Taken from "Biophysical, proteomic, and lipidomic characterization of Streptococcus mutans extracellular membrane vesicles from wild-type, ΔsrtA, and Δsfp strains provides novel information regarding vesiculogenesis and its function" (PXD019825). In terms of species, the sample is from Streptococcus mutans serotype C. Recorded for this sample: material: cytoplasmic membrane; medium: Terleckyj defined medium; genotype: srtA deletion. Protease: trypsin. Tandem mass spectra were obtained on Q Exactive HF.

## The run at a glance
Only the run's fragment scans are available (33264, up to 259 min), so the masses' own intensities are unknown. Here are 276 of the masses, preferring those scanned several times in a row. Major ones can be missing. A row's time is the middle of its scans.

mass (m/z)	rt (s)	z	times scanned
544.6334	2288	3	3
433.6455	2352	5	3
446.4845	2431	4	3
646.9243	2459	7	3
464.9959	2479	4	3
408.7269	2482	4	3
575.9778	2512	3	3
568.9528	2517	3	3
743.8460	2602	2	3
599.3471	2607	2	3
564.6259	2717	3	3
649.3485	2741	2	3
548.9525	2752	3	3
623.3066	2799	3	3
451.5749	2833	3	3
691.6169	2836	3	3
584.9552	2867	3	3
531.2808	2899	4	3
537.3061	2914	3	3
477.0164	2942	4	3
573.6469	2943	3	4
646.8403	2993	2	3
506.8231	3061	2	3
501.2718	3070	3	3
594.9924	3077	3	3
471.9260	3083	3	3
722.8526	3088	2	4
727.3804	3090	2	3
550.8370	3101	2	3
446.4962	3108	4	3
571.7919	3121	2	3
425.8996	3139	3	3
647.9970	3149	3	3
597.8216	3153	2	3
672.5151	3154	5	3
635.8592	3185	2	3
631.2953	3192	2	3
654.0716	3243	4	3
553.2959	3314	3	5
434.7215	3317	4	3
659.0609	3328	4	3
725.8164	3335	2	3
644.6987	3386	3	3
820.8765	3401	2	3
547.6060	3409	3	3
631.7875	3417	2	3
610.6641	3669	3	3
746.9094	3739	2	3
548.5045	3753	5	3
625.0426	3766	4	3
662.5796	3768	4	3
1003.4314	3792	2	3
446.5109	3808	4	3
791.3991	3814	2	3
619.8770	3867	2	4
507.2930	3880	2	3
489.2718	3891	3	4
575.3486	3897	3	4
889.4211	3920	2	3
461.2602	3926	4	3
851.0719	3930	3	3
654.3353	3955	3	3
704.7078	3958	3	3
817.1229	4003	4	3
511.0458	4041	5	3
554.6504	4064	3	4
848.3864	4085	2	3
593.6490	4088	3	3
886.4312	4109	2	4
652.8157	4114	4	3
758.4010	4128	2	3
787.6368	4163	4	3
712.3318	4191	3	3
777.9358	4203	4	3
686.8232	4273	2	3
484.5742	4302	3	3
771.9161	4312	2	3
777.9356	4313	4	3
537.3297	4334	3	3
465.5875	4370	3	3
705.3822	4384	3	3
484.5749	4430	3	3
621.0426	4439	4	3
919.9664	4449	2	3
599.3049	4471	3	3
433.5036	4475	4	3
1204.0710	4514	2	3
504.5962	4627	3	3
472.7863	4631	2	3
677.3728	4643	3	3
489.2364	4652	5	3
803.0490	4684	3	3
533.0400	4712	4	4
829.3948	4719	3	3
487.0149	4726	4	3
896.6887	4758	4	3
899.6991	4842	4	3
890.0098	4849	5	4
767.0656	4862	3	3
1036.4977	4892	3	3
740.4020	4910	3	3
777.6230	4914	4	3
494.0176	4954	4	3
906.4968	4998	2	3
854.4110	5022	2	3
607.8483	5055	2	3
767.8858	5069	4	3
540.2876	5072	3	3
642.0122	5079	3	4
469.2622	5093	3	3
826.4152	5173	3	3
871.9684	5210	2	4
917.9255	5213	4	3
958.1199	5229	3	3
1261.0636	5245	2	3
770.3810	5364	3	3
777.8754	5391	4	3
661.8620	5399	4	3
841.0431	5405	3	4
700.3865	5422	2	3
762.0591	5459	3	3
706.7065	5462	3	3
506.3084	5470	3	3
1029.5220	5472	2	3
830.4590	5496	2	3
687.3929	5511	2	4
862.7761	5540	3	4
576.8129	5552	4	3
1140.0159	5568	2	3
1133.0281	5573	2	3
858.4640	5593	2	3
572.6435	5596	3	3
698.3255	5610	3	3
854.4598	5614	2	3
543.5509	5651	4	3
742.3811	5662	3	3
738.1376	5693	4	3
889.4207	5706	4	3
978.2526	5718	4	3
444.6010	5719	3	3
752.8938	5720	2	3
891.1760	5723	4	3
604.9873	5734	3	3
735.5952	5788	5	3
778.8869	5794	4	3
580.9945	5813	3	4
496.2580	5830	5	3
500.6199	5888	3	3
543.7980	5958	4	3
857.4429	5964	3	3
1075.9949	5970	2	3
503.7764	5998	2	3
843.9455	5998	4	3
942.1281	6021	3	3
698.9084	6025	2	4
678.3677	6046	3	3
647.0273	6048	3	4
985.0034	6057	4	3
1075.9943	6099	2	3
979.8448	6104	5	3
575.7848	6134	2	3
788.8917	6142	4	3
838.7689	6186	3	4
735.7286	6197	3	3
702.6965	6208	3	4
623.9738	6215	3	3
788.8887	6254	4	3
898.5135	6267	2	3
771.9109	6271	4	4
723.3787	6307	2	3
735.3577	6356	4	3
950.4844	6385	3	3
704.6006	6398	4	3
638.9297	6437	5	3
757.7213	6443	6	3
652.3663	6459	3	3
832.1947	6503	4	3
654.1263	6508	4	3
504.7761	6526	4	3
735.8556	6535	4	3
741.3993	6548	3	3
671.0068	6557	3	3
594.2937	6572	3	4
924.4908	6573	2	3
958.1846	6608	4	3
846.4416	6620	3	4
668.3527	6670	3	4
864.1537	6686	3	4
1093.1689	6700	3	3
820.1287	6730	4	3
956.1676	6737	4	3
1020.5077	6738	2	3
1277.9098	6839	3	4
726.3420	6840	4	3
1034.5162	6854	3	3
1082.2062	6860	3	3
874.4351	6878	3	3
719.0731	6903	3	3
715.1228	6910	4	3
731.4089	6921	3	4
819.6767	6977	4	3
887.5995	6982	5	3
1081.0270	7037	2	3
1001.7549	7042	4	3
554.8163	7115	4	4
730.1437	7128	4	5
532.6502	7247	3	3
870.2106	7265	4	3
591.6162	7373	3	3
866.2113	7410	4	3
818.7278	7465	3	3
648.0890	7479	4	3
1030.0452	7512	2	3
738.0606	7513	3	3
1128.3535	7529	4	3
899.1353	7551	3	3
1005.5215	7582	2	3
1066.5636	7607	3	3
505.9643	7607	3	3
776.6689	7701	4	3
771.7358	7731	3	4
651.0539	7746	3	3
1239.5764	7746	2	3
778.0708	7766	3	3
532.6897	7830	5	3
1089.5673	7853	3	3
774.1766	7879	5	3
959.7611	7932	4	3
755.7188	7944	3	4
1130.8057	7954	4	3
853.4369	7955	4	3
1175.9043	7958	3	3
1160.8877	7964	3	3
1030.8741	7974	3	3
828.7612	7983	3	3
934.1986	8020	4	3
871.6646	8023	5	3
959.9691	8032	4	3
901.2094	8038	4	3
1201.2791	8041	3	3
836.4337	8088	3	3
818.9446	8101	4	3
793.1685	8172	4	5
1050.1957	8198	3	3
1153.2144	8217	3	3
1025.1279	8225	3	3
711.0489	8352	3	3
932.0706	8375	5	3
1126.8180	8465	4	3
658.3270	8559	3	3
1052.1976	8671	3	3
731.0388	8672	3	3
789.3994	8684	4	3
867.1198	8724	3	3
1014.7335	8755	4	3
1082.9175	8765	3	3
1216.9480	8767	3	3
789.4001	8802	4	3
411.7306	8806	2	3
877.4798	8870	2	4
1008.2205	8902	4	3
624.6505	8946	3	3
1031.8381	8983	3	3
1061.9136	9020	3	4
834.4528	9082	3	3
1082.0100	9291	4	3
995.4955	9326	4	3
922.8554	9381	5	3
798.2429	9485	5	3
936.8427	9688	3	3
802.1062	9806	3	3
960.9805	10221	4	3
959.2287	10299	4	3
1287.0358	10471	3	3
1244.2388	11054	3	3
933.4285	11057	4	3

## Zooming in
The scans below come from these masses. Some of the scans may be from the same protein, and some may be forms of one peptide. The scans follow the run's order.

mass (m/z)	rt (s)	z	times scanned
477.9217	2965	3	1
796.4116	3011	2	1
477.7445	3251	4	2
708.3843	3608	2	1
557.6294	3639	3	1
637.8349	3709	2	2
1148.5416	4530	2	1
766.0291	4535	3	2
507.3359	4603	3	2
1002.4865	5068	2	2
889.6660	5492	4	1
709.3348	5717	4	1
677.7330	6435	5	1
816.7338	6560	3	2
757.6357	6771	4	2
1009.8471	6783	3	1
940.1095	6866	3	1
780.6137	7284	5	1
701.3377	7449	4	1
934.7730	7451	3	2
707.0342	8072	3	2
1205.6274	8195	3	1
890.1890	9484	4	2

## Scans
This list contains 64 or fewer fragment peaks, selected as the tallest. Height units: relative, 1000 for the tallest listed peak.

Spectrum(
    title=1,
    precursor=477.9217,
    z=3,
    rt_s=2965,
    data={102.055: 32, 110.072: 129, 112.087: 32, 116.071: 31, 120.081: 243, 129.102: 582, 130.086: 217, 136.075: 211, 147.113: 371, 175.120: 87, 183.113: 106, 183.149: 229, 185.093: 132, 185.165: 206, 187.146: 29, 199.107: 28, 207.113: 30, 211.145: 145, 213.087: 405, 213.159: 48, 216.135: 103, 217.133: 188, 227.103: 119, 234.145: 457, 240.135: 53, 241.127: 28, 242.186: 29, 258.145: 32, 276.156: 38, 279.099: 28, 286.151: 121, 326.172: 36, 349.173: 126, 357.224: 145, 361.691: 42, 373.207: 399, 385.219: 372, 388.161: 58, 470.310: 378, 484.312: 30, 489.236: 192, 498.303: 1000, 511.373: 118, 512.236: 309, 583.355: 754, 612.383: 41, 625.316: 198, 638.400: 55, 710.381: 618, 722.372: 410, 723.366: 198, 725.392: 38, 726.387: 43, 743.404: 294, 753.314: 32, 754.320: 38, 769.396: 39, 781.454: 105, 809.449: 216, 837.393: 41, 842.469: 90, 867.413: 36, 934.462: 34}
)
Fragment annotation: 147.11 (y1) | 234.15 (y2) | 349.17 (y3) | 512.24 (y4) | 625.32 (y5) | 722.37 (y6) | 361.69 (y6 2+) | 837.39 (y7) | 934.46 (y8) | 286.15 (b2) | 385.22 (b3) | 498.30 (b4) | 710.38 (b6) | 129.10 (y1-H2O) | 130.09 (y1-NH3) | 216.14 (y2-H2O) | 357.22 (a3) | 470.31 (a4) | 183.15 (int(LP-CO)) | 185.09 (int(PD-CO)) | 185.17 (int(VL-CO)) | 211.15 (int(LP)) | 213.09 (int(PD)) | 213.16 (int(VL)) | 279.10 (int(YN[Deamidated])) | 326.17 (int(LPD)) | 489.24 (int(DPLY)) | 102.06 (imm(E)) | 112.09 (imm(R-NH3)) | 136.08 (imm(Y))
What it could be:
#1 REVLPDPLYN[Deamidated]SK, almost certain, 99%
Protein: Small ribosomal subunit protein uS7 (rpsG, Q8DVV5)

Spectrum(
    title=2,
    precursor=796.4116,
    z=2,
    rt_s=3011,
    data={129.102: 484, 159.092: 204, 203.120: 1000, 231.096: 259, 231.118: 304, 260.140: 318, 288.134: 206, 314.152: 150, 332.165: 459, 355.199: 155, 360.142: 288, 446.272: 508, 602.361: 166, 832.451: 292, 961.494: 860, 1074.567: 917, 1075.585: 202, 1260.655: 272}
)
Fragment annotation: 446.27 (y4) | 602.36 (y6) | 832.45 (y8) | 961.49 (y9) | 1074.57 (y10) | 1260.66 (y11) | 231.12 (b2) | 332.17 (b3) | 129.10 (y1-H2O) | 314.15 (b3-H2O) | 203.12 (a2) | 231.10 (int(ET)) | 260.14 (int(TW-CO)) | 288.13 (int(TW)) | 360.14 (int(ETE)) | 159.09 (imm(W))
What it could be:
#1 MVTWLETEGVGNKK, almost certain, 99%
Protein: Leucine--tRNA ligase (leuS, Q8DS85)

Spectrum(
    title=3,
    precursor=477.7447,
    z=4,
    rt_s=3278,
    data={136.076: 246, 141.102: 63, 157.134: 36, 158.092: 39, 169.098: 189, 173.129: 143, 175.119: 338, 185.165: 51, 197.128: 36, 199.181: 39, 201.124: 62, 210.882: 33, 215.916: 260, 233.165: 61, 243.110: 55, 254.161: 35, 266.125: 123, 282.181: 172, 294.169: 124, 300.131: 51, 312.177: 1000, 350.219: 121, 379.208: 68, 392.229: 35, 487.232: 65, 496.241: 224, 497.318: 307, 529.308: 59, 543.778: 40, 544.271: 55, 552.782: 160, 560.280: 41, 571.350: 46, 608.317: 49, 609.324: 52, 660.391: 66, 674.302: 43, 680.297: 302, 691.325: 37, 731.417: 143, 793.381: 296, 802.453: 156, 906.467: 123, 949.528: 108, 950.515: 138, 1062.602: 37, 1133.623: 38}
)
Fragment annotation: 175.12 (y1) | 312.18 (y2) | 496.24 (y8 2+) | 552.78 (y9 2+) | 609.32 (y10 2+) | 560.28 (b5) | 691.33 (b6) | 158.09 (y1-NH3) | 294.17 (y2-H2O) | 487.23 (y8-H2O 2+) | 543.78 (y9-H2O 2+) | 544.27 (y9-NH3 2+) | 674.30 (b6-NH3) | 233.17 (a2) | 243.11 (int(NQ)) | 300.13 (int(NQG)) | 136.08 (imm(Y))
What it could be:
#1 LFNQGMILGTSYRDHR, highly likely, 90%
Protein: Leucine--tRNA ligase (leuS, Q8DS85)

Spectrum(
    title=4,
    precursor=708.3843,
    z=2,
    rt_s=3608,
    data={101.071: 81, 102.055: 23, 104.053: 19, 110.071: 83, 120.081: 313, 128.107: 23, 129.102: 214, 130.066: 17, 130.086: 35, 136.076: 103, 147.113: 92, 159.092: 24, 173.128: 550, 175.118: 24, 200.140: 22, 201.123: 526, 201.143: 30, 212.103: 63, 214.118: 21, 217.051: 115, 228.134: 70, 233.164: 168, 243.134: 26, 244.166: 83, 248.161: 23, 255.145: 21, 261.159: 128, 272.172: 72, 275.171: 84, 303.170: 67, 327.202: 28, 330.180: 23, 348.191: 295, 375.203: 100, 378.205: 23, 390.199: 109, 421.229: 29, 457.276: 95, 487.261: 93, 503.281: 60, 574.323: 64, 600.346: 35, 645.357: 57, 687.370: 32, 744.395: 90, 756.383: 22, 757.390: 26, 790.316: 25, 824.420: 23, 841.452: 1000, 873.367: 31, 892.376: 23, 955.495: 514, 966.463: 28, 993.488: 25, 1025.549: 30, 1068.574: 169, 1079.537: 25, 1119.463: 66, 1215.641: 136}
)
Fragment annotation: 175.12 (y1) | 272.17 (y2) | 487.26 (y4) | 600.35 (y5) | 687.37 (y6) | 744.40 (y7) | 841.45 (y8) | 421.23 (y8 2+) | 955.50 (y9) | 1068.57 (y10) | 1215.64 (y11) | 201.12 (b2) | 348.19 (b3) | 255.15 (y2-NH3) | 824.42 (y8-NH3) | 330.18 (b3-H2O) | 173.13 (a2) | 200.14 (int(IN-CO)) | 212.10 (int(NP)) | 228.13 (int(IN)) | 233.16 (int(FI-CO)) | 261.16 (int(FI)) | 375.20 (int(FIN)) | 101.07 (imm(Q)) | 120.08 (imm(F))
What it could be:
#1 TVFINPGSISQPR, almost certain, 99%
Protein: Phosphoesterase (IGS65_000200, A0AAX1K2M1)

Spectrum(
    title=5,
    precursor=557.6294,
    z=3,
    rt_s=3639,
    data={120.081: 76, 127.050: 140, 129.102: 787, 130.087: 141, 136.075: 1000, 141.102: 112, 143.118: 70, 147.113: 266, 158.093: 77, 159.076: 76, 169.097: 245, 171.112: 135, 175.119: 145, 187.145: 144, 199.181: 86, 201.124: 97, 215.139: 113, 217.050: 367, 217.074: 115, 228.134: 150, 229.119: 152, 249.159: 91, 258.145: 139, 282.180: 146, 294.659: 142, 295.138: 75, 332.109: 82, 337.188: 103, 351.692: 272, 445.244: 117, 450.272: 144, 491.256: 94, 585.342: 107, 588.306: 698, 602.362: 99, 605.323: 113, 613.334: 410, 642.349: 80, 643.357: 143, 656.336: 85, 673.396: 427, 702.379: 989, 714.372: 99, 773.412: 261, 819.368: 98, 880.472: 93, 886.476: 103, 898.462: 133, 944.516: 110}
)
Fragment annotation: 147.11 (y1) | 605.32 (y6) | 702.38 (y7) | 351.69 (y7 2+) | 773.41 (y8) | 898.46 (b9) | 129.10 (y1-H2O) | 130.09 (y1-NH3) | 201.12 (y2-NH3) | 141.10 (int(PA-CO)) | 169.10 (int(PA)) | 282.18 (int(PAL)) | 337.19 (int(PAPA)) | 445.24 (int(PALY)) | 450.27 (int(PAPAL)) | 613.33 (int(PAPALY)) | 136.08 (imm(Y))
What it could be:
#1 GDPAPALYLAPSQTAAK, highly likely, 90%
Protein: Bifunctional ligase/repressor BirA (birA, A0AAX1K3C0)

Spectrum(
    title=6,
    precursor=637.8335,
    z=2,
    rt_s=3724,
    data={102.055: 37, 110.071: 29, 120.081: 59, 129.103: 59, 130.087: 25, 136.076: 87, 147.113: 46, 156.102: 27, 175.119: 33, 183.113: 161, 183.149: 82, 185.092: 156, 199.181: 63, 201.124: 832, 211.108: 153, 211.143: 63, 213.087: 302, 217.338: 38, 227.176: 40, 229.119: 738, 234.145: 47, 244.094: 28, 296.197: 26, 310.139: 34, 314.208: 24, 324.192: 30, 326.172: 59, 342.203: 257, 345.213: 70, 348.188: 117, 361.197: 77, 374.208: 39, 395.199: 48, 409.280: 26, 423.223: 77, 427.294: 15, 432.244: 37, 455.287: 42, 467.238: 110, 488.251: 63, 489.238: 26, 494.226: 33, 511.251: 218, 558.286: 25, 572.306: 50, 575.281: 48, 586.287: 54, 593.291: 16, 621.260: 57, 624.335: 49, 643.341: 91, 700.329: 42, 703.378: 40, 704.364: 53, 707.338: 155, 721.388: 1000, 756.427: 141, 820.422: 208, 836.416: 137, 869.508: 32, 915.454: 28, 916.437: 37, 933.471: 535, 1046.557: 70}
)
Fragment annotation: 147.11 (y1) | 234.15 (y2) | 348.19 (y3) | 511.25 (y4) | 624.34 (y5) | 721.39 (y6) | 361.20 (y6 2+) | 836.42 (y7) | 933.47 (y8) | 467.24 (y8 2+) | 1046.56 (y9) | 229.12 (b2) | 342.20 (b3) | 129.10 (y1-H2O) | 130.09 (y1-NH3) | 494.23 (y4-NH3) | 703.38 (y6-H2O) | 704.36 (y6-NH3) | 915.45 (y8-H2O) | 916.44 (y8-NH3) | 211.11 (b2-H2O) | 324.19 (b3-H2O) | 102.06 (a1) | 201.12 (a2) | 314.21 (a3) | 183.15 (int(LP-CO)) | 185.09 (int(PD-CO)) | 211.14 (int(LP)) | 213.09 (int(PD)) | 310.14 (int(PDP)) | 326.17 (int(LPD)) | 374.21 (int(PLY)) | 423.22 (int(LPDP)) | 488.25 (int(PLYN)) | 489.24 (int(DPLY)) | 575.28 (int(PLYNS)) | 586.29 (int(PDPLY)) | 700.33 (int(PDPLYN)) | 136.08 (imm(Y))
What it could be:
#1 EVLPDPLYNSK, almost certain, 99%
Protein: Small ribosomal subunit protein uS7 (rpsG, Q8DVV5)
Probable co-eluting peptide: IDLIIAGM[Oxidation]SPTK (2+, m/z 637.86): 345.21 (y3) | 432.24 (y4) | 455.29 (b4) | 707.34 (y7) | 820.42 (y8)

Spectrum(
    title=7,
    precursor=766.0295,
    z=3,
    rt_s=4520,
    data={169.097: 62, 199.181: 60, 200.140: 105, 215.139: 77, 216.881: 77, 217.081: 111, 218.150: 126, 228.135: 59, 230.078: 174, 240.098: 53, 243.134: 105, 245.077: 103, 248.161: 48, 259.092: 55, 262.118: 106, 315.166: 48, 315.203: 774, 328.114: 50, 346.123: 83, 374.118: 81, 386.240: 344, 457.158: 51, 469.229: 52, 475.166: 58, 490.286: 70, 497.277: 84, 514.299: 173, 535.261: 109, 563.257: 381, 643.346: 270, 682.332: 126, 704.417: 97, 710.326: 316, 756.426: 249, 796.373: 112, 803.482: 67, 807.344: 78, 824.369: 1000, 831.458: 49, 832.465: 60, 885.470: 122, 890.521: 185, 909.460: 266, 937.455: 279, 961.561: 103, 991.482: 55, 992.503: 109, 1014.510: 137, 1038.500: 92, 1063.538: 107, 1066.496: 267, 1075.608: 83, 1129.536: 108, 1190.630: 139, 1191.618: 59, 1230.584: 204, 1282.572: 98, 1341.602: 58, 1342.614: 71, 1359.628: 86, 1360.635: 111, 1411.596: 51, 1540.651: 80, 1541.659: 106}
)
Fragment annotation: 218.15 (y2) | 315.20 (y3) | 386.24 (y4) | 514.30 (y5) | 643.35 (y6) | 756.43 (y7) | 885.47 (y8) | 1014.51 (y9) | 1129.54 (y10) | 1230.58 (y11) | 1359.63 (y12) | 563.26 (b5) | 710.33 (b6) | 824.37 (b7) | 937.46 (b8) | 469.23 (b8 2+) | 1066.50 (b9) | 1282.57 (b11) | 1540.65 (b13) | 200.14 (y2-H2O) | 497.28 (y5-NH3) | 807.34 (b7-NH3) | 535.26 (a5) | 682.33 (a6) | 796.37 (a7) | 909.46 (a8) | 1038.50 (a9) | 169.10 (int(AP)) | 215.14 (int(IE-CO)) | 217.08 (int(TD)) | 228.14 (int(NI)) | 243.13 (int(IE)) | 245.08 (int(DE)) | 259.09 (int(EE)) | 262.12 (int(FN)) | 328.11 (int(ETD-H2O)) | 346.12 (int(ETD)) | 374.12 (int(DEE)) | 475.17 (int(ETDE)) | 1360.64 (y12 M+1) | 1541.66 (b13 M+1)
What it could be:
#1 RDGSFFNIETDEELEQAPAK, almost certain, 99%
Protein: Leucine--tRNA ligase (leuS, Q8DS85)

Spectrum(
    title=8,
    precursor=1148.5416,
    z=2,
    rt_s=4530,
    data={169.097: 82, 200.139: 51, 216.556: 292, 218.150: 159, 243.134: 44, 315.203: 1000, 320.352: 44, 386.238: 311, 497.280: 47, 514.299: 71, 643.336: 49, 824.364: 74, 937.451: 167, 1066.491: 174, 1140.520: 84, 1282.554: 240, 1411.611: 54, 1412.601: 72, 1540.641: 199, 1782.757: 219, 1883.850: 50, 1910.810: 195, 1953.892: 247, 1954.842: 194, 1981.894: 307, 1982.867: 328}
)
Same neutral mass as scan 7, in a different charge state and at about the same time. The peaks in common include scan 7's b9, b11, b13, y2, y3, y4, y5 and y6.
Fragment annotation: 218.15 (y2) | 315.20 (y3) | 386.24 (y4) | 514.30 (y5) | 643.34 (y6) | 824.36 (b7) | 937.45 (b8) | 1066.49 (b9) | 1282.55 (b11) | 1411.61 (b12) | 1540.64 (b13) | 1782.76 (b15) | 1910.81 (b16) | 1981.89 (b17) | 200.14 (y2-H2O) | 497.28 (y5-NH3) | 169.10 (int(AP)) | 243.13 (int(IE))
What it could be:
#1 RDGSFFNIETDEELEQAPAK, almost certain, 99%
Protein: Leucine--tRNA ligase (leuS, Q8DS85)

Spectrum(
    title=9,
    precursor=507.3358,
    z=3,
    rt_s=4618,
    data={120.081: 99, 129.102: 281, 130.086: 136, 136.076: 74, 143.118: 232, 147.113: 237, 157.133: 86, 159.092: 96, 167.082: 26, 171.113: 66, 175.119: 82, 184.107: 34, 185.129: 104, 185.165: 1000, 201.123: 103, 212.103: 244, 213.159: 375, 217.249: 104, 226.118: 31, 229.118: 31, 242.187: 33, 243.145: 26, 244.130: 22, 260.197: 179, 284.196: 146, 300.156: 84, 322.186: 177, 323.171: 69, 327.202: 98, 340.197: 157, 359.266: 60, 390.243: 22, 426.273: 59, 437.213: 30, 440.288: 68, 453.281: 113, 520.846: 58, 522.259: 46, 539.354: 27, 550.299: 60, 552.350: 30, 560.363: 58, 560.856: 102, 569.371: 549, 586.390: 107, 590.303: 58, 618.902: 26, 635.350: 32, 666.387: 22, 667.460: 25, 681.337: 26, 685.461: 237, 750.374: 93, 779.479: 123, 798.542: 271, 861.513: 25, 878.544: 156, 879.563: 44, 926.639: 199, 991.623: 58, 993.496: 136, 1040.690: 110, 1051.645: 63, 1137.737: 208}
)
Fragment annotation: 147.11 (y1) | 260.20 (y2) | 359.27 (y3) | 586.39 (y5) | 685.46 (y6) | 798.54 (y7) | 926.64 (y8) | 1040.69 (y9) | 520.85 (y9 2+) | 1137.74 (y10) | 569.37 (y10 2+) | 618.90 (y11 2+) | 213.16 (b2) | 284.20 (b3) | 129.10 (y1-H2O) | 130.09 (y1-NH3) | 242.19 (y2-H2O) | 560.86 (y10-NH3 2+) | 185.17 (a2) | 143.12 (int(AV-CO)) | 157.13 (int(IA-CO)) | 171.11 (int(AV)) | 184.11 (int(PN-CO)) | 185.13 (int(IA)) | 212.10 (int(PN)) | 243.15 (int(NK)) | 327.20 (int(LVN)) | 340.20 (int(PNK)) | 426.27 (int(VNIV)) | 440.29 (int(LVNI)) | 453.28 (int(PNKL)) | 552.35 (int(PNKLV))
What it could be:
#1 VIAVPNKLVNIVIK, almost certain, 99%
Protein: Leucine--tRNA ligase (leuS, Q8DS85)

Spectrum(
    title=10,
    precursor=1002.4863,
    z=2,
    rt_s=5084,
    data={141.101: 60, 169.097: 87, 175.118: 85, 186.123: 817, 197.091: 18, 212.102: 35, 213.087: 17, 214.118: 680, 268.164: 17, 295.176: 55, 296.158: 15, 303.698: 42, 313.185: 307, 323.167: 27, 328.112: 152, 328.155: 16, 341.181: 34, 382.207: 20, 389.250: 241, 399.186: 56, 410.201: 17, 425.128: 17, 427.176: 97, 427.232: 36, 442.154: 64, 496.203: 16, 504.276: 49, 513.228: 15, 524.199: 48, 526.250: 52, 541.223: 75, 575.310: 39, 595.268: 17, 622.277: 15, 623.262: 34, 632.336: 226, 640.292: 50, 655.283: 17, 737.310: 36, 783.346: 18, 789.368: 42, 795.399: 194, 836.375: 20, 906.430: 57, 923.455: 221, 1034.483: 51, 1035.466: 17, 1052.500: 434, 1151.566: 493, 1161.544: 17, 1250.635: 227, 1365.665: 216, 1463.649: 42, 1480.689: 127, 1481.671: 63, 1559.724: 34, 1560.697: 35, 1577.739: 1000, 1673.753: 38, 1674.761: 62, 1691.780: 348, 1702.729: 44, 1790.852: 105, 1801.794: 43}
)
Fragment annotation: 175.12 (y1) | 389.25 (y3) | 504.28 (y4) | 575.31 (y5) | 632.34 (y6) | 795.40 (y7) | 923.46 (y8) | 1052.50 (y9) | 1151.57 (y10) | 1250.64 (y11) | 1365.67 (y12) | 1480.69 (y13) | 1577.74 (y14) | 789.37 (y14 2+) | 1691.78 (y15) | 1790.85 (y16) | 214.12 (b2) | 313.19 (b3) | 427.23 (b4) | 906.43 (y8-NH3) | 1034.48 (y9-H2O) | 1035.47 (y9-NH3) | 1463.65 (y13-NH3) | 1559.72 (y14-H2O) | 1674.76 (y15-NH3) | 197.09 (b2-NH3) | 295.18 (b3-H2O) | 296.16 (b3-NH3) | 410.20 (b4-NH3) | 622.28 (b6-NH3) | 737.31 (b7-NH3) | 836.38 (b8-NH3) | 186.12 (a2) | 212.10 (int(NP)) | 213.09 (int(PD)) | 328.11 (int(PDD)) | 442.15 (int(NPDD)) | 526.25 (int(PDDVV))
What it could be:
#1 NVVNPDDVVEQYGADTLR, almost certain, 99%
Protein: Leucine--tRNA ligase (leuS, Q8DS85)

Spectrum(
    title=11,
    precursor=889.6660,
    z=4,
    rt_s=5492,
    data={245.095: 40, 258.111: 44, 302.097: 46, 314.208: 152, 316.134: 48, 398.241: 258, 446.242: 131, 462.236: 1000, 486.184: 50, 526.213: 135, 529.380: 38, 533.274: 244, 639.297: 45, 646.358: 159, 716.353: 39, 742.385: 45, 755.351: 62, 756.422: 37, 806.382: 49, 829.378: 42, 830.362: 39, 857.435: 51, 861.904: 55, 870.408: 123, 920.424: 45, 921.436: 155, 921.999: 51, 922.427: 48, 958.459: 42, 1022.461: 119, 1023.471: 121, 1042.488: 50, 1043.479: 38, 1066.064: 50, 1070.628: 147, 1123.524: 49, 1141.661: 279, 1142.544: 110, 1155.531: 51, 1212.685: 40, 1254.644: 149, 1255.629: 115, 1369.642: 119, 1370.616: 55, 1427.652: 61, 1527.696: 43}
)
Fragment annotation: none
What it could be: no reliable match

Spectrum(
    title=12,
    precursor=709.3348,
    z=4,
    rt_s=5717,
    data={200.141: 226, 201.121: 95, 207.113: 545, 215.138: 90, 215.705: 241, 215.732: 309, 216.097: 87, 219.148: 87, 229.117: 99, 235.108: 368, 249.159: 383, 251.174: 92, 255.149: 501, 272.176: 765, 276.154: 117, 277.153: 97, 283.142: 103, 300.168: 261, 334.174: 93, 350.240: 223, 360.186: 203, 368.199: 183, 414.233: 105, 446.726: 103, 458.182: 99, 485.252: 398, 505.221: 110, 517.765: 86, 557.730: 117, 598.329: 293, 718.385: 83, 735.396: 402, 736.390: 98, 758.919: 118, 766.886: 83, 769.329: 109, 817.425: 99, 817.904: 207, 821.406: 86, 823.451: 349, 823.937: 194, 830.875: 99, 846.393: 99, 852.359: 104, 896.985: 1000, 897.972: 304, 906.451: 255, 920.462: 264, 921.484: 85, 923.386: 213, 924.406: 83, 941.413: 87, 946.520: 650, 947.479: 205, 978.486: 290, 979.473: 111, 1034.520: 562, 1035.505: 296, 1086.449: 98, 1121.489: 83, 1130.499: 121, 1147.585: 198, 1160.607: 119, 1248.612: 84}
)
Fragment annotation: none
What it could be: no reliable match

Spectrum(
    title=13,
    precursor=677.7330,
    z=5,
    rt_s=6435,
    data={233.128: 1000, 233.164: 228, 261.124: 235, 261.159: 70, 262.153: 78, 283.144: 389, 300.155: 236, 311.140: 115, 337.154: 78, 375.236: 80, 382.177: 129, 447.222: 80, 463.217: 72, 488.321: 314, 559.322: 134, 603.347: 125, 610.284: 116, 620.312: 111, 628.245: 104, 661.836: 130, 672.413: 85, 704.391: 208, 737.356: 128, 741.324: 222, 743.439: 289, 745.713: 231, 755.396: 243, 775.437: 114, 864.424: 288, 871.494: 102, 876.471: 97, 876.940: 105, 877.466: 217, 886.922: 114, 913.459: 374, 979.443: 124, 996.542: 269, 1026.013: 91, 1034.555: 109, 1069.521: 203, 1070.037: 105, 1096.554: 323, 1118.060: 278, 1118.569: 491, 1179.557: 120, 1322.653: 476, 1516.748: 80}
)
Fragment annotation: 262.15 (y2) | 375.24 (y3) | 488.32 (y4) | 603.35 (y5) | 704.39 (y6) | 775.44 (y7) | 876.47 (y8) | 1096.55 (y10) | 1322.65 (y12) | 661.84 (y12 2+) | 1516.75 (y14) | 876.94 (y16 2+) | 1026.01 (y20 2+) | 1069.52 (y21 2+) | 1118.06 (y22 2+) | 745.71 (y22 3+) | 311.14 (b2) | 382.18 (b3) | 610.28 (b5) | 741.32 (b6) | 283.14 (a2) | 233.13 (int(PY-CO)) | 261.12 (int(PY)) | 300.16 (int(ALD)) | 463.22 (int(YALD)) | 1118.57 (y22 2+ M+1)
What it could be:
#1 FYALDMFPYPSGAGLHVGHPEGYTATDILSR selected as M+2, almost certain, 99%
Protein: Leucine--tRNA ligase (leuS, Q8DS85)

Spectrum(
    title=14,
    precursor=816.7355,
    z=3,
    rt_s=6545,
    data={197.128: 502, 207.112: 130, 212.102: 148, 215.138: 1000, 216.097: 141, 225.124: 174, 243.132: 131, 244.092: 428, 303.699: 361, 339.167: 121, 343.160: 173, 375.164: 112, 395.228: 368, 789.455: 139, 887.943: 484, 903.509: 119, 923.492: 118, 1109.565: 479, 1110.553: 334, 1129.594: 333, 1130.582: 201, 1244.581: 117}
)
Fragment annotation: 395.23 (y3) | 923.49 (y7) | 1109.57 (y8) | 887.94 (y13 2+) | 243.13 (b2) | 225.12 (b2-H2O) | 339.17 (b3-H2O) | 215.14 (a2) | 212.10 (int(PN)) | 216.10 (int(NT)) | 375.16 (int(PNY))
What it could be:
#1 EINTTDPNYYKWTQWIFTK, highly likely, 90%
Protein: Leucine--tRNA ligase (leuS, Q8DS85)

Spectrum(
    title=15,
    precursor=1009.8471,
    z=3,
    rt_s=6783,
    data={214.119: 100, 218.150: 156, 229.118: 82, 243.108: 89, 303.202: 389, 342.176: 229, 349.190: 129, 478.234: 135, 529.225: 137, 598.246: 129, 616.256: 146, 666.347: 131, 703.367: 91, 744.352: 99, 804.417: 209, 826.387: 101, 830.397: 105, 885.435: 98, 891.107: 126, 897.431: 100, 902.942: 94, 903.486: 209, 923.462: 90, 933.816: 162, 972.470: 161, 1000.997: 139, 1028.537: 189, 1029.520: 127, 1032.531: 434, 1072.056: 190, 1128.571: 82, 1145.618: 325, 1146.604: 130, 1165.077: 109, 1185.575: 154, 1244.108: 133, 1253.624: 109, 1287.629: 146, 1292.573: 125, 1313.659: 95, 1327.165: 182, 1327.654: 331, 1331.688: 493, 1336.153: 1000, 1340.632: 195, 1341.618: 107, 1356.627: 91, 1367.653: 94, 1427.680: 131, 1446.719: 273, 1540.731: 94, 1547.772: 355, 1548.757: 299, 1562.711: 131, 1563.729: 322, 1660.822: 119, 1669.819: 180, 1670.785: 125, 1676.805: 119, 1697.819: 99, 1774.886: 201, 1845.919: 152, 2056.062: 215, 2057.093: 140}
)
Fragment annotation: 303.20 (y3) | 703.37 (y6) | 804.42 (y7) | 903.49 (y8) | 1032.53 (y9) | 1145.62 (y10) | 1331.69 (y11) | 666.35 (y11 2+) | 1446.72 (y12) | 1547.77 (y13) | 1660.82 (y14) | 1774.89 (y15) | 1845.92 (y16) | 923.46 (y16 2+) | 2056.06 (y18) | 1028.54 (y18 2+) | 1072.06 (y19 2+) | 1165.08 (y21 2+) | 1244.11 (y23 2+) | 1287.63 (y24 2+) | 1336.15 (y25 2+) | 891.11 (y25 3+) | 229.12 (b2) | 885.44 (b9) | 972.47 (b10) | 1253.62 (b13) | 1367.65 (b14) | 1128.57 (y10-NH3) | 1313.66 (y11-H2O) | 1327.17 (y25-H2O 2+) | 1327.65 (y25-NH3 2+) | 529.23 (int(PSGTGE))
What it could be:
#1 DIKPSGTGESPLANLTDWLEVTREDGVK, almost certain, 99%
Protein: Leucine--tRNA ligase (leuS, Q8DS85)

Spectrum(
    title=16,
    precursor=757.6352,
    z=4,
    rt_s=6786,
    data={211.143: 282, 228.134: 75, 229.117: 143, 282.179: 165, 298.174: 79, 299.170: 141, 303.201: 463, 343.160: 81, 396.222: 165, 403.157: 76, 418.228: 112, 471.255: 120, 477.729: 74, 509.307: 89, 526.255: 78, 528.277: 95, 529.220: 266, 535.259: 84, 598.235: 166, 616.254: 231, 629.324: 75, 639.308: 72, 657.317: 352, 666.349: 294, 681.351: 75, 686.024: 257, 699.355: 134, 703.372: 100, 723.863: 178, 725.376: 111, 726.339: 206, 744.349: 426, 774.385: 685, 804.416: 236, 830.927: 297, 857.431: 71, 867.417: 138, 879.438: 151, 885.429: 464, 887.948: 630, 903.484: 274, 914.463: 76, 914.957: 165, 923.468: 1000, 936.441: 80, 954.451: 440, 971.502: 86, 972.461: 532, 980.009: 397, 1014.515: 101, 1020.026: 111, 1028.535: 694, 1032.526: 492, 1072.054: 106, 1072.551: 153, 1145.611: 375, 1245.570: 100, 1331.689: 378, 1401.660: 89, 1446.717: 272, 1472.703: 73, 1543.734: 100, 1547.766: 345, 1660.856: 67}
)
Same neutral mass as scan 15, at another charge and at about the same time. Recurring here: that scan's y11, y11 2+, y12, y13, y14, y16 2+, y18 2+ and y19 2+.
Fragment annotation: 303.20 (y3) | 418.23 (y4) | 703.37 (y6) | 804.42 (y7) | 903.48 (y8) | 1032.53 (y9) | 1145.61 (y10) | 1331.69 (y11) | 666.35 (y11 2+) | 1446.72 (y12) | 723.86 (y12 2+) | 1547.77 (y13) | 774.39 (y13 2+) | 1660.86 (y14) | 830.93 (y14 2+) | 887.95 (y15 2+) | 923.47 (y16 2+) | 980.01 (y17 2+) | 1028.54 (y18 2+) | 686.02 (y18 3+) | 1072.05 (y19 2+) | 971.50 (y27 3+) | 229.12 (b2) | 885.43 (b9) | 972.46 (b10) | 535.26 (b11 2+) | 1014.52 (y9-H2O) | 879.44 (y15-NH3 2+) | 914.46 (y16-H2O 2+) | 914.96 (y16-NH3 2+) | 1020.03 (y18-NH3 2+) | 681.35 (b7-H2O) | 867.42 (b9-H2O) | 954.45 (b10-H2O) | 477.73 (b10-H2O 2+) | 526.26 (b11-H2O 2+) | 857.43 (a9) | 211.14 (int(PL)) | 228.13 (int(NL)) | 282.18 (int(PLA)) | 298.17 (int(SPL)) | 299.17 (int(LAN)) | 343.16 (int(PSGT)) | 396.22 (int(PLAN)) | 403.16 (int(TDW)) | 509.31 (int(PLANL)) | 528.28 (int(WLEV)) | 529.22 (int(PSGTGE)) | 1072.55 (y19 2+ M+1)
What it could be:
#1 DIKPSGTGESPLANLTDWLEVTREDGVK, almost certain, 99%
Protein: Leucine--tRNA ligase (leuS, Q8DS85)

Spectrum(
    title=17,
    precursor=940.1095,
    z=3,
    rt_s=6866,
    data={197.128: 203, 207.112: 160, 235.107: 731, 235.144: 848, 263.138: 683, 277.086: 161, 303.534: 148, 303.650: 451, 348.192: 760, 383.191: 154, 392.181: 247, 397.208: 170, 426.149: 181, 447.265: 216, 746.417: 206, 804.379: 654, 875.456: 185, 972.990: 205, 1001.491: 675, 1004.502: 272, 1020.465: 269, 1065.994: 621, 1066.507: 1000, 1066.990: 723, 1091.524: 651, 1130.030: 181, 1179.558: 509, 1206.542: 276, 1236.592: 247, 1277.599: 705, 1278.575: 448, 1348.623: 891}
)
Fragment annotation: 447.27 (y4) | 746.42 (y7) | 875.46 (y8) | 1004.50 (y9) | 1091.52 (y10) | 1277.60 (y11) | 1348.62 (y12) | 972.99 (y18 2+) | 1001.49 (y19 2+) | 1278.58 (y23 2+) | 263.14 (b2) | 392.18 (b3) | 1065.99 (y20-H2O 2+) | 1066.51 (y20-NH3 2+) | 1206.54 (b11-CH4SO) | 235.14 (a2) | 383.19 (int(GPLD)) | 397.21 (int(PLDA)) | 426.15 (int(MFM[Oxidation]))
What it could be:
#1 VYEMFM[Oxidation]GPLDASIAWSEEGLEGSRK, about even, 50%
#2 VYEM[Oxidation]FMGPLDASIAWSEEGLEGSRK, about even, 40%
The peaks do not settle the modification site.
Protein: Leucine--tRNA ligase (leuS, Q8DS85)

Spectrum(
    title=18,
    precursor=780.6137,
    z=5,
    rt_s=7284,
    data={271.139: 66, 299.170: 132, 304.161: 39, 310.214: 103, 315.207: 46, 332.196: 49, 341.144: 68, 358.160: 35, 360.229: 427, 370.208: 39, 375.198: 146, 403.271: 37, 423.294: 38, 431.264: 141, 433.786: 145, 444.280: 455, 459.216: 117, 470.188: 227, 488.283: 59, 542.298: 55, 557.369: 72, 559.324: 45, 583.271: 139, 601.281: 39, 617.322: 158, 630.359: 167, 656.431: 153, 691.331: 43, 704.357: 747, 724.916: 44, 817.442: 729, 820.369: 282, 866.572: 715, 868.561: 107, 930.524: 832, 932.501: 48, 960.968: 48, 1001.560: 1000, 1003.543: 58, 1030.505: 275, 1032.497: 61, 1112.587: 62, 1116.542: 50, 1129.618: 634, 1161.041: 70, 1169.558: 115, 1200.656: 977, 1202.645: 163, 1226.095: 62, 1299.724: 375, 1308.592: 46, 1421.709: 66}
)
Fragment annotation: 444.28 (y4) | 557.37 (y5) | 656.43 (y6) | 866.57 (y8) | 433.79 (y8 2+) | 724.92 (y13 2+) | 691.33 (b5) | 820.37 (b6) | 459.22 (b7 2+) | 1030.51 (b8) | 960.97 (b15 2+) | 1169.56 (b20 2+) | 1226.10 (b21 2+) | 1161.04 (b20-NH3 2+) | 341.14 (int(PEN)) | 423.29 (int(LPLV)) | 470.19 (int(PENE)) | 583.27 (int(PENEL))
What it could be:
#1 QRYWGEPIPIIHWEDGTSTALPENELPLVLPVTK, highly likely, 90%
Protein: Leucine--tRNA ligase (leuS, Q8DS85)
Probable co-eluting peptide: FLVAQALLSELAER (2+, m/z 780.44): 304.16 (y2) | 360.23 (b3) | 375.20 (y3) | 431.26 (b4) | 488.28 (y4) | 559.32 (b5) | 617.32 (y5) | 630.36 (b6) | 704.36 (y6) | 817.44 (y7) | 930.52 (y8) | 1001.56 (y9) | 1129.62 (y10) | 1200.66 (y11) | 1299.72 (y12)

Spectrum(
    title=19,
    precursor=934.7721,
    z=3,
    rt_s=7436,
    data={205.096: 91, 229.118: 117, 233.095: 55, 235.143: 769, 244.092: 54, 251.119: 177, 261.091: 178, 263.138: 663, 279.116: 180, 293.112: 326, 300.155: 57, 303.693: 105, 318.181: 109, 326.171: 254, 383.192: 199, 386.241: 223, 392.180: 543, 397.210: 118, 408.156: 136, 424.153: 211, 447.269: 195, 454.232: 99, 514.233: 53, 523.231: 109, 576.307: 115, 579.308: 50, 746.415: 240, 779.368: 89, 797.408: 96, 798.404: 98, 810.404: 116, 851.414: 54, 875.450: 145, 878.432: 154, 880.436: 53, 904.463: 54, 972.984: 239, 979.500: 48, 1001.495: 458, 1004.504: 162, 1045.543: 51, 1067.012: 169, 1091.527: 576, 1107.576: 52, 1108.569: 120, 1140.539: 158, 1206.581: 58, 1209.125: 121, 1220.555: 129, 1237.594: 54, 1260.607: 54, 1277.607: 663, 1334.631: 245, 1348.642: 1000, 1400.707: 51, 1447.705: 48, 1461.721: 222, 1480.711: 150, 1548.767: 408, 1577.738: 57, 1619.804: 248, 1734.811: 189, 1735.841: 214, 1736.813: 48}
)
Fragment annotation: 447.27 (y4) | 576.31 (y5) | 746.42 (y7) | 875.45 (y8) | 1004.50 (y9) | 1091.53 (y10) | 1277.61 (y11) | 1348.64 (y12) | 1461.72 (y13) | 1548.77 (y14) | 1619.80 (y15) | 810.40 (y15 2+) | 1734.81 (y16) | 972.98 (y18 2+) | 1001.50 (y19 2+) | 1067.01 (y20 2+) | 1140.54 (y21 2+) | 263.14 (b2) | 392.18 (b3) | 235.14 (a2) | 229.12 (int(LD)) | 233.10 (int(EM-CO)) | 251.12 (int(MF-CO)) | 261.09 (int(EM)) | 279.12 (int(MF)) | 293.11 (int(YE)) | 300.16 (int(LDA)) | 326.17 (int(PLD)) | 383.19 (int(GPLD)) | 397.21 (int(PLDA)) | 408.16 (int(EMF)) | 424.15 (int(YEM))
What it could be:
#1 VYEMFMGPLDASIAWSEEGLEGSRK, almost certain, 99%
Protein: Leucine--tRNA ligase (leuS, Q8DS85)

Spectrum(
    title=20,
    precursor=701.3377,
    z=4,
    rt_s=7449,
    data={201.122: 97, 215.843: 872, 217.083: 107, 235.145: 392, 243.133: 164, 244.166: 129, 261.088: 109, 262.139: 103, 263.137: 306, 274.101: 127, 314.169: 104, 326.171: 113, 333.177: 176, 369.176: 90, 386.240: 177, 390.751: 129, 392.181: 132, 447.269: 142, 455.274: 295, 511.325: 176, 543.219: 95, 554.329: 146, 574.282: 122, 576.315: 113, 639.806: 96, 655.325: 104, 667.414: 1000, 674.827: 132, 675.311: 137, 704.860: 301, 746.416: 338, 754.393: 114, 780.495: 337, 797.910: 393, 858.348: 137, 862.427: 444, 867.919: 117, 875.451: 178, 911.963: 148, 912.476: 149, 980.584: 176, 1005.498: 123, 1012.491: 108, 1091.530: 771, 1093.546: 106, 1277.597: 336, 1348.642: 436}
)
Same neutral mass as scan 19, in a different charge state and at about the same time. Shared peaks include that scan's b3, y4, y5, y7, y8, y10, y11 and y12.
Fragment annotation: 447.27 (y4) | 576.32 (y5) | 746.42 (y7) | 875.45 (y8) | 1091.53 (y10) | 1277.60 (y11) | 1348.64 (y12) | 674.83 (y12 2+) | 867.92 (y16 2+) | 263.14 (b2) | 392.18 (b3) | 858.35 (b7) | 235.15 (a2) | 274.10 (int(DAS)) | 326.17 (int(PLD))
What it could be:
#1 VYEMFMGPLDASIAWSEEGLEGSRK, highly likely, 90%
Protein: Leucine--tRNA ligase (leuS, Q8DS85)

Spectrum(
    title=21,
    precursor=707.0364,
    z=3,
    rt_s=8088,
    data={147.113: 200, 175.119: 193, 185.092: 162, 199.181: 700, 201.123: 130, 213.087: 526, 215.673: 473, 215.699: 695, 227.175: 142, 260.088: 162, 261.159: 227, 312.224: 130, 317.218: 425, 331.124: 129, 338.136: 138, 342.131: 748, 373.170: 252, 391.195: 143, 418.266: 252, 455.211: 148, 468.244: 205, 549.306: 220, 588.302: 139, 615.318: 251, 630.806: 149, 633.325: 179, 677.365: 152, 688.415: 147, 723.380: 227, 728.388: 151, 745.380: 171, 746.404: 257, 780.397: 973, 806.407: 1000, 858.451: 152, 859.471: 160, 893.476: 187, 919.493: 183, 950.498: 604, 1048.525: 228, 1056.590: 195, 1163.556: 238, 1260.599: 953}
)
Fragment annotation: 147.11 (y1) | 317.22 (y3) | 418.27 (y4) | 549.31 (y5) | 677.37 (y6) | 806.41 (y7) | 919.49 (y8) | 1048.53 (y9) | 1163.56 (y10) | 630.81 (y11 2+) | 227.18 (b2) | 746.40 (b7) | 201.12 (y4-NH3 2+) | 468.24 (b5-H2O) | 199.18 (a2) | 185.09 (int(PD-CO)) | 213.09 (int(PD)) | 260.09 (int(SGD)) | 261.16 (int(LF)) | 342.13 (int(PDE)) | 373.17 (int(LSGD)) | 455.21 (int(LPDE))
What it could be:
#1 LLSGDLFLPDEIEQMTGIK, almost certain, 98%
Protein: Bifunctional ligase/repressor BirA (birA, A0AAX1K3C0)

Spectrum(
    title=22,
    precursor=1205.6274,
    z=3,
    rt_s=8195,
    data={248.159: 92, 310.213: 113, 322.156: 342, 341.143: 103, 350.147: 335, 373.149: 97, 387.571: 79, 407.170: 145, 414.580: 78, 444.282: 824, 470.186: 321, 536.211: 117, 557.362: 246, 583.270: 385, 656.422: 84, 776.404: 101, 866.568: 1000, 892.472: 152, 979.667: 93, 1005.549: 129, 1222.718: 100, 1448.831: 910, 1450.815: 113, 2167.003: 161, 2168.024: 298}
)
Against scan 18, the neutral mass is about 284.17 Da lighter. Shared peaks include scan 18's y4, y5, y6 and y8. Moved by the same mass: that scan's b5 to 407.17 (b3 here), b6 to 536.21 (b4 here).
Fragment annotation: 248.16 (y2) | 444.28 (y4) | 557.36 (y5) | 656.42 (y6) | 866.57 (y8) | 1222.72 (y11) | 1448.83 (y13) | 350.15 (b2) | 407.17 (b3) | 536.21 (b4) | 322.16 (a2) | 310.21 (int(PLV)) | 341.14 (int(PEN)) | 373.15 (int(WGE)) | 470.19 (int(PENE)) | 583.27 (int(PENEL)) | 776.40 (int(PIIHWE))
What it could be:
#1 YWGEPIPIIHWEDGTSTALPENELPLVLPVTK, highly likely, 90%
Protein: Leucine--tRNA ligase (leuS, Q8DS85)

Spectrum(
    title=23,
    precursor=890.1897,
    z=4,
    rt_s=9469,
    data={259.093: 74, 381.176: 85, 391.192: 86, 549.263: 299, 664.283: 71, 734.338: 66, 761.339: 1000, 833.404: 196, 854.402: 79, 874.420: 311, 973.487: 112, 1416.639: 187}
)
Fragment annotation: 391.19 (y3) | 549.26 (y5) | 664.28 (y6) | 761.34 (y7) | 381.18 (y7 2+) | 874.42 (y8) | 973.49 (y9) | 1416.64 (y13) | 734.34 (b7) | 833.40 (b8) | 259.09 (int(EE))
What it could be:
#1 GLAYEAEVPVNWVEELGTAIANEEVLPDGTSER, highly likely, 90%
Protein: Leucine--tRNA ligase (leuS, Q8DS85)

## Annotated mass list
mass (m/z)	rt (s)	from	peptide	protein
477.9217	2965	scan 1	REVLPDPLYN[Deamidated]SK	rpsG
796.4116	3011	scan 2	MVTWLETEGVGNKK	leuS
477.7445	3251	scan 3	LFNQGMILGTSYRDHR	leuS
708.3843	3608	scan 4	TVFINPGSISQPR	Phosphoesterase (A0AAX1K2M1)
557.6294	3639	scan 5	GDPAPALYLAPSQTAAK	birA
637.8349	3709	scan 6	EVLPDPLYNSK	rpsG
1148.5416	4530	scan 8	RDGSFFNIETDEELEQAPAK	leuS
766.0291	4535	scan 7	RDGSFFNIETDEELEQAPAK	leuS
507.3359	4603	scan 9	VIAVPNKLVNIVIK	leuS
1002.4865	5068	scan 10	NVVNPDDVVEQYGADTLR	leuS
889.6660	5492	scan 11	unknown	-
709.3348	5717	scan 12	unknown	-
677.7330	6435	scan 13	FYALDMFPYPSGAGLHVGHPEGYTATDILSR selected as M+2	leuS
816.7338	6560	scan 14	EINTTDPNYYKWTQWIFTK	leuS
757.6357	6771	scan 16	DIKPSGTGESPLANLTDWLEVTREDGVK	leuS
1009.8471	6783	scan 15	DIKPSGTGESPLANLTDWLEVTREDGVK	leuS
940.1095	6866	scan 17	VYEMFM[Oxidation]GPLDASIAWSEEGLEGSRK (site uncertain)	leuS
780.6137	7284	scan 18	QRYWGEPIPIIHWEDGTSTALPENELPLVLPVTK	leuS
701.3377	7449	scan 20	VYEMFMGPLDASIAWSEEGLEGSRK	leuS
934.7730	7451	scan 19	VYEMFMGPLDASIAWSEEGLEGSRK	leuS
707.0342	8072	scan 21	LLSGDLFLPDEIEQMTGIK	birA
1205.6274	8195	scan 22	YWGEPIPIIHWEDGTSTALPENELPLVLPVTK	leuS
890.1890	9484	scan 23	GLAYEAEVPVNWVEELGTAIANEEVLPDGTSER	leuS

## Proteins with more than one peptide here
- Scans 1 and 6: 2 peptides of Small ribosomal subunit protein uS7 (rpsG, Q8DVV5). These scans cover residues 10-21 of its 156 residues.
- Scans 2, 3, 7, 8, 9, 10, 13, 14, 15, 16, 17, 18, 19, 20, 22 and 23: 12 peptides of Leucine--tRNA ligase (leuS, Q8DS85). These scans cover residues 34-64, 124-142, 147-179, 396-409, 422-483, 564-579, 591-610, 617-659 and 820-833 of its 833 residues.
- Scans 5 and 21: 2 peptides of Bifunctional ligase/repressor BirA (birA, A0AAX1K3C0). These scans cover residues 58-76 and 97-113 of its 311 residues.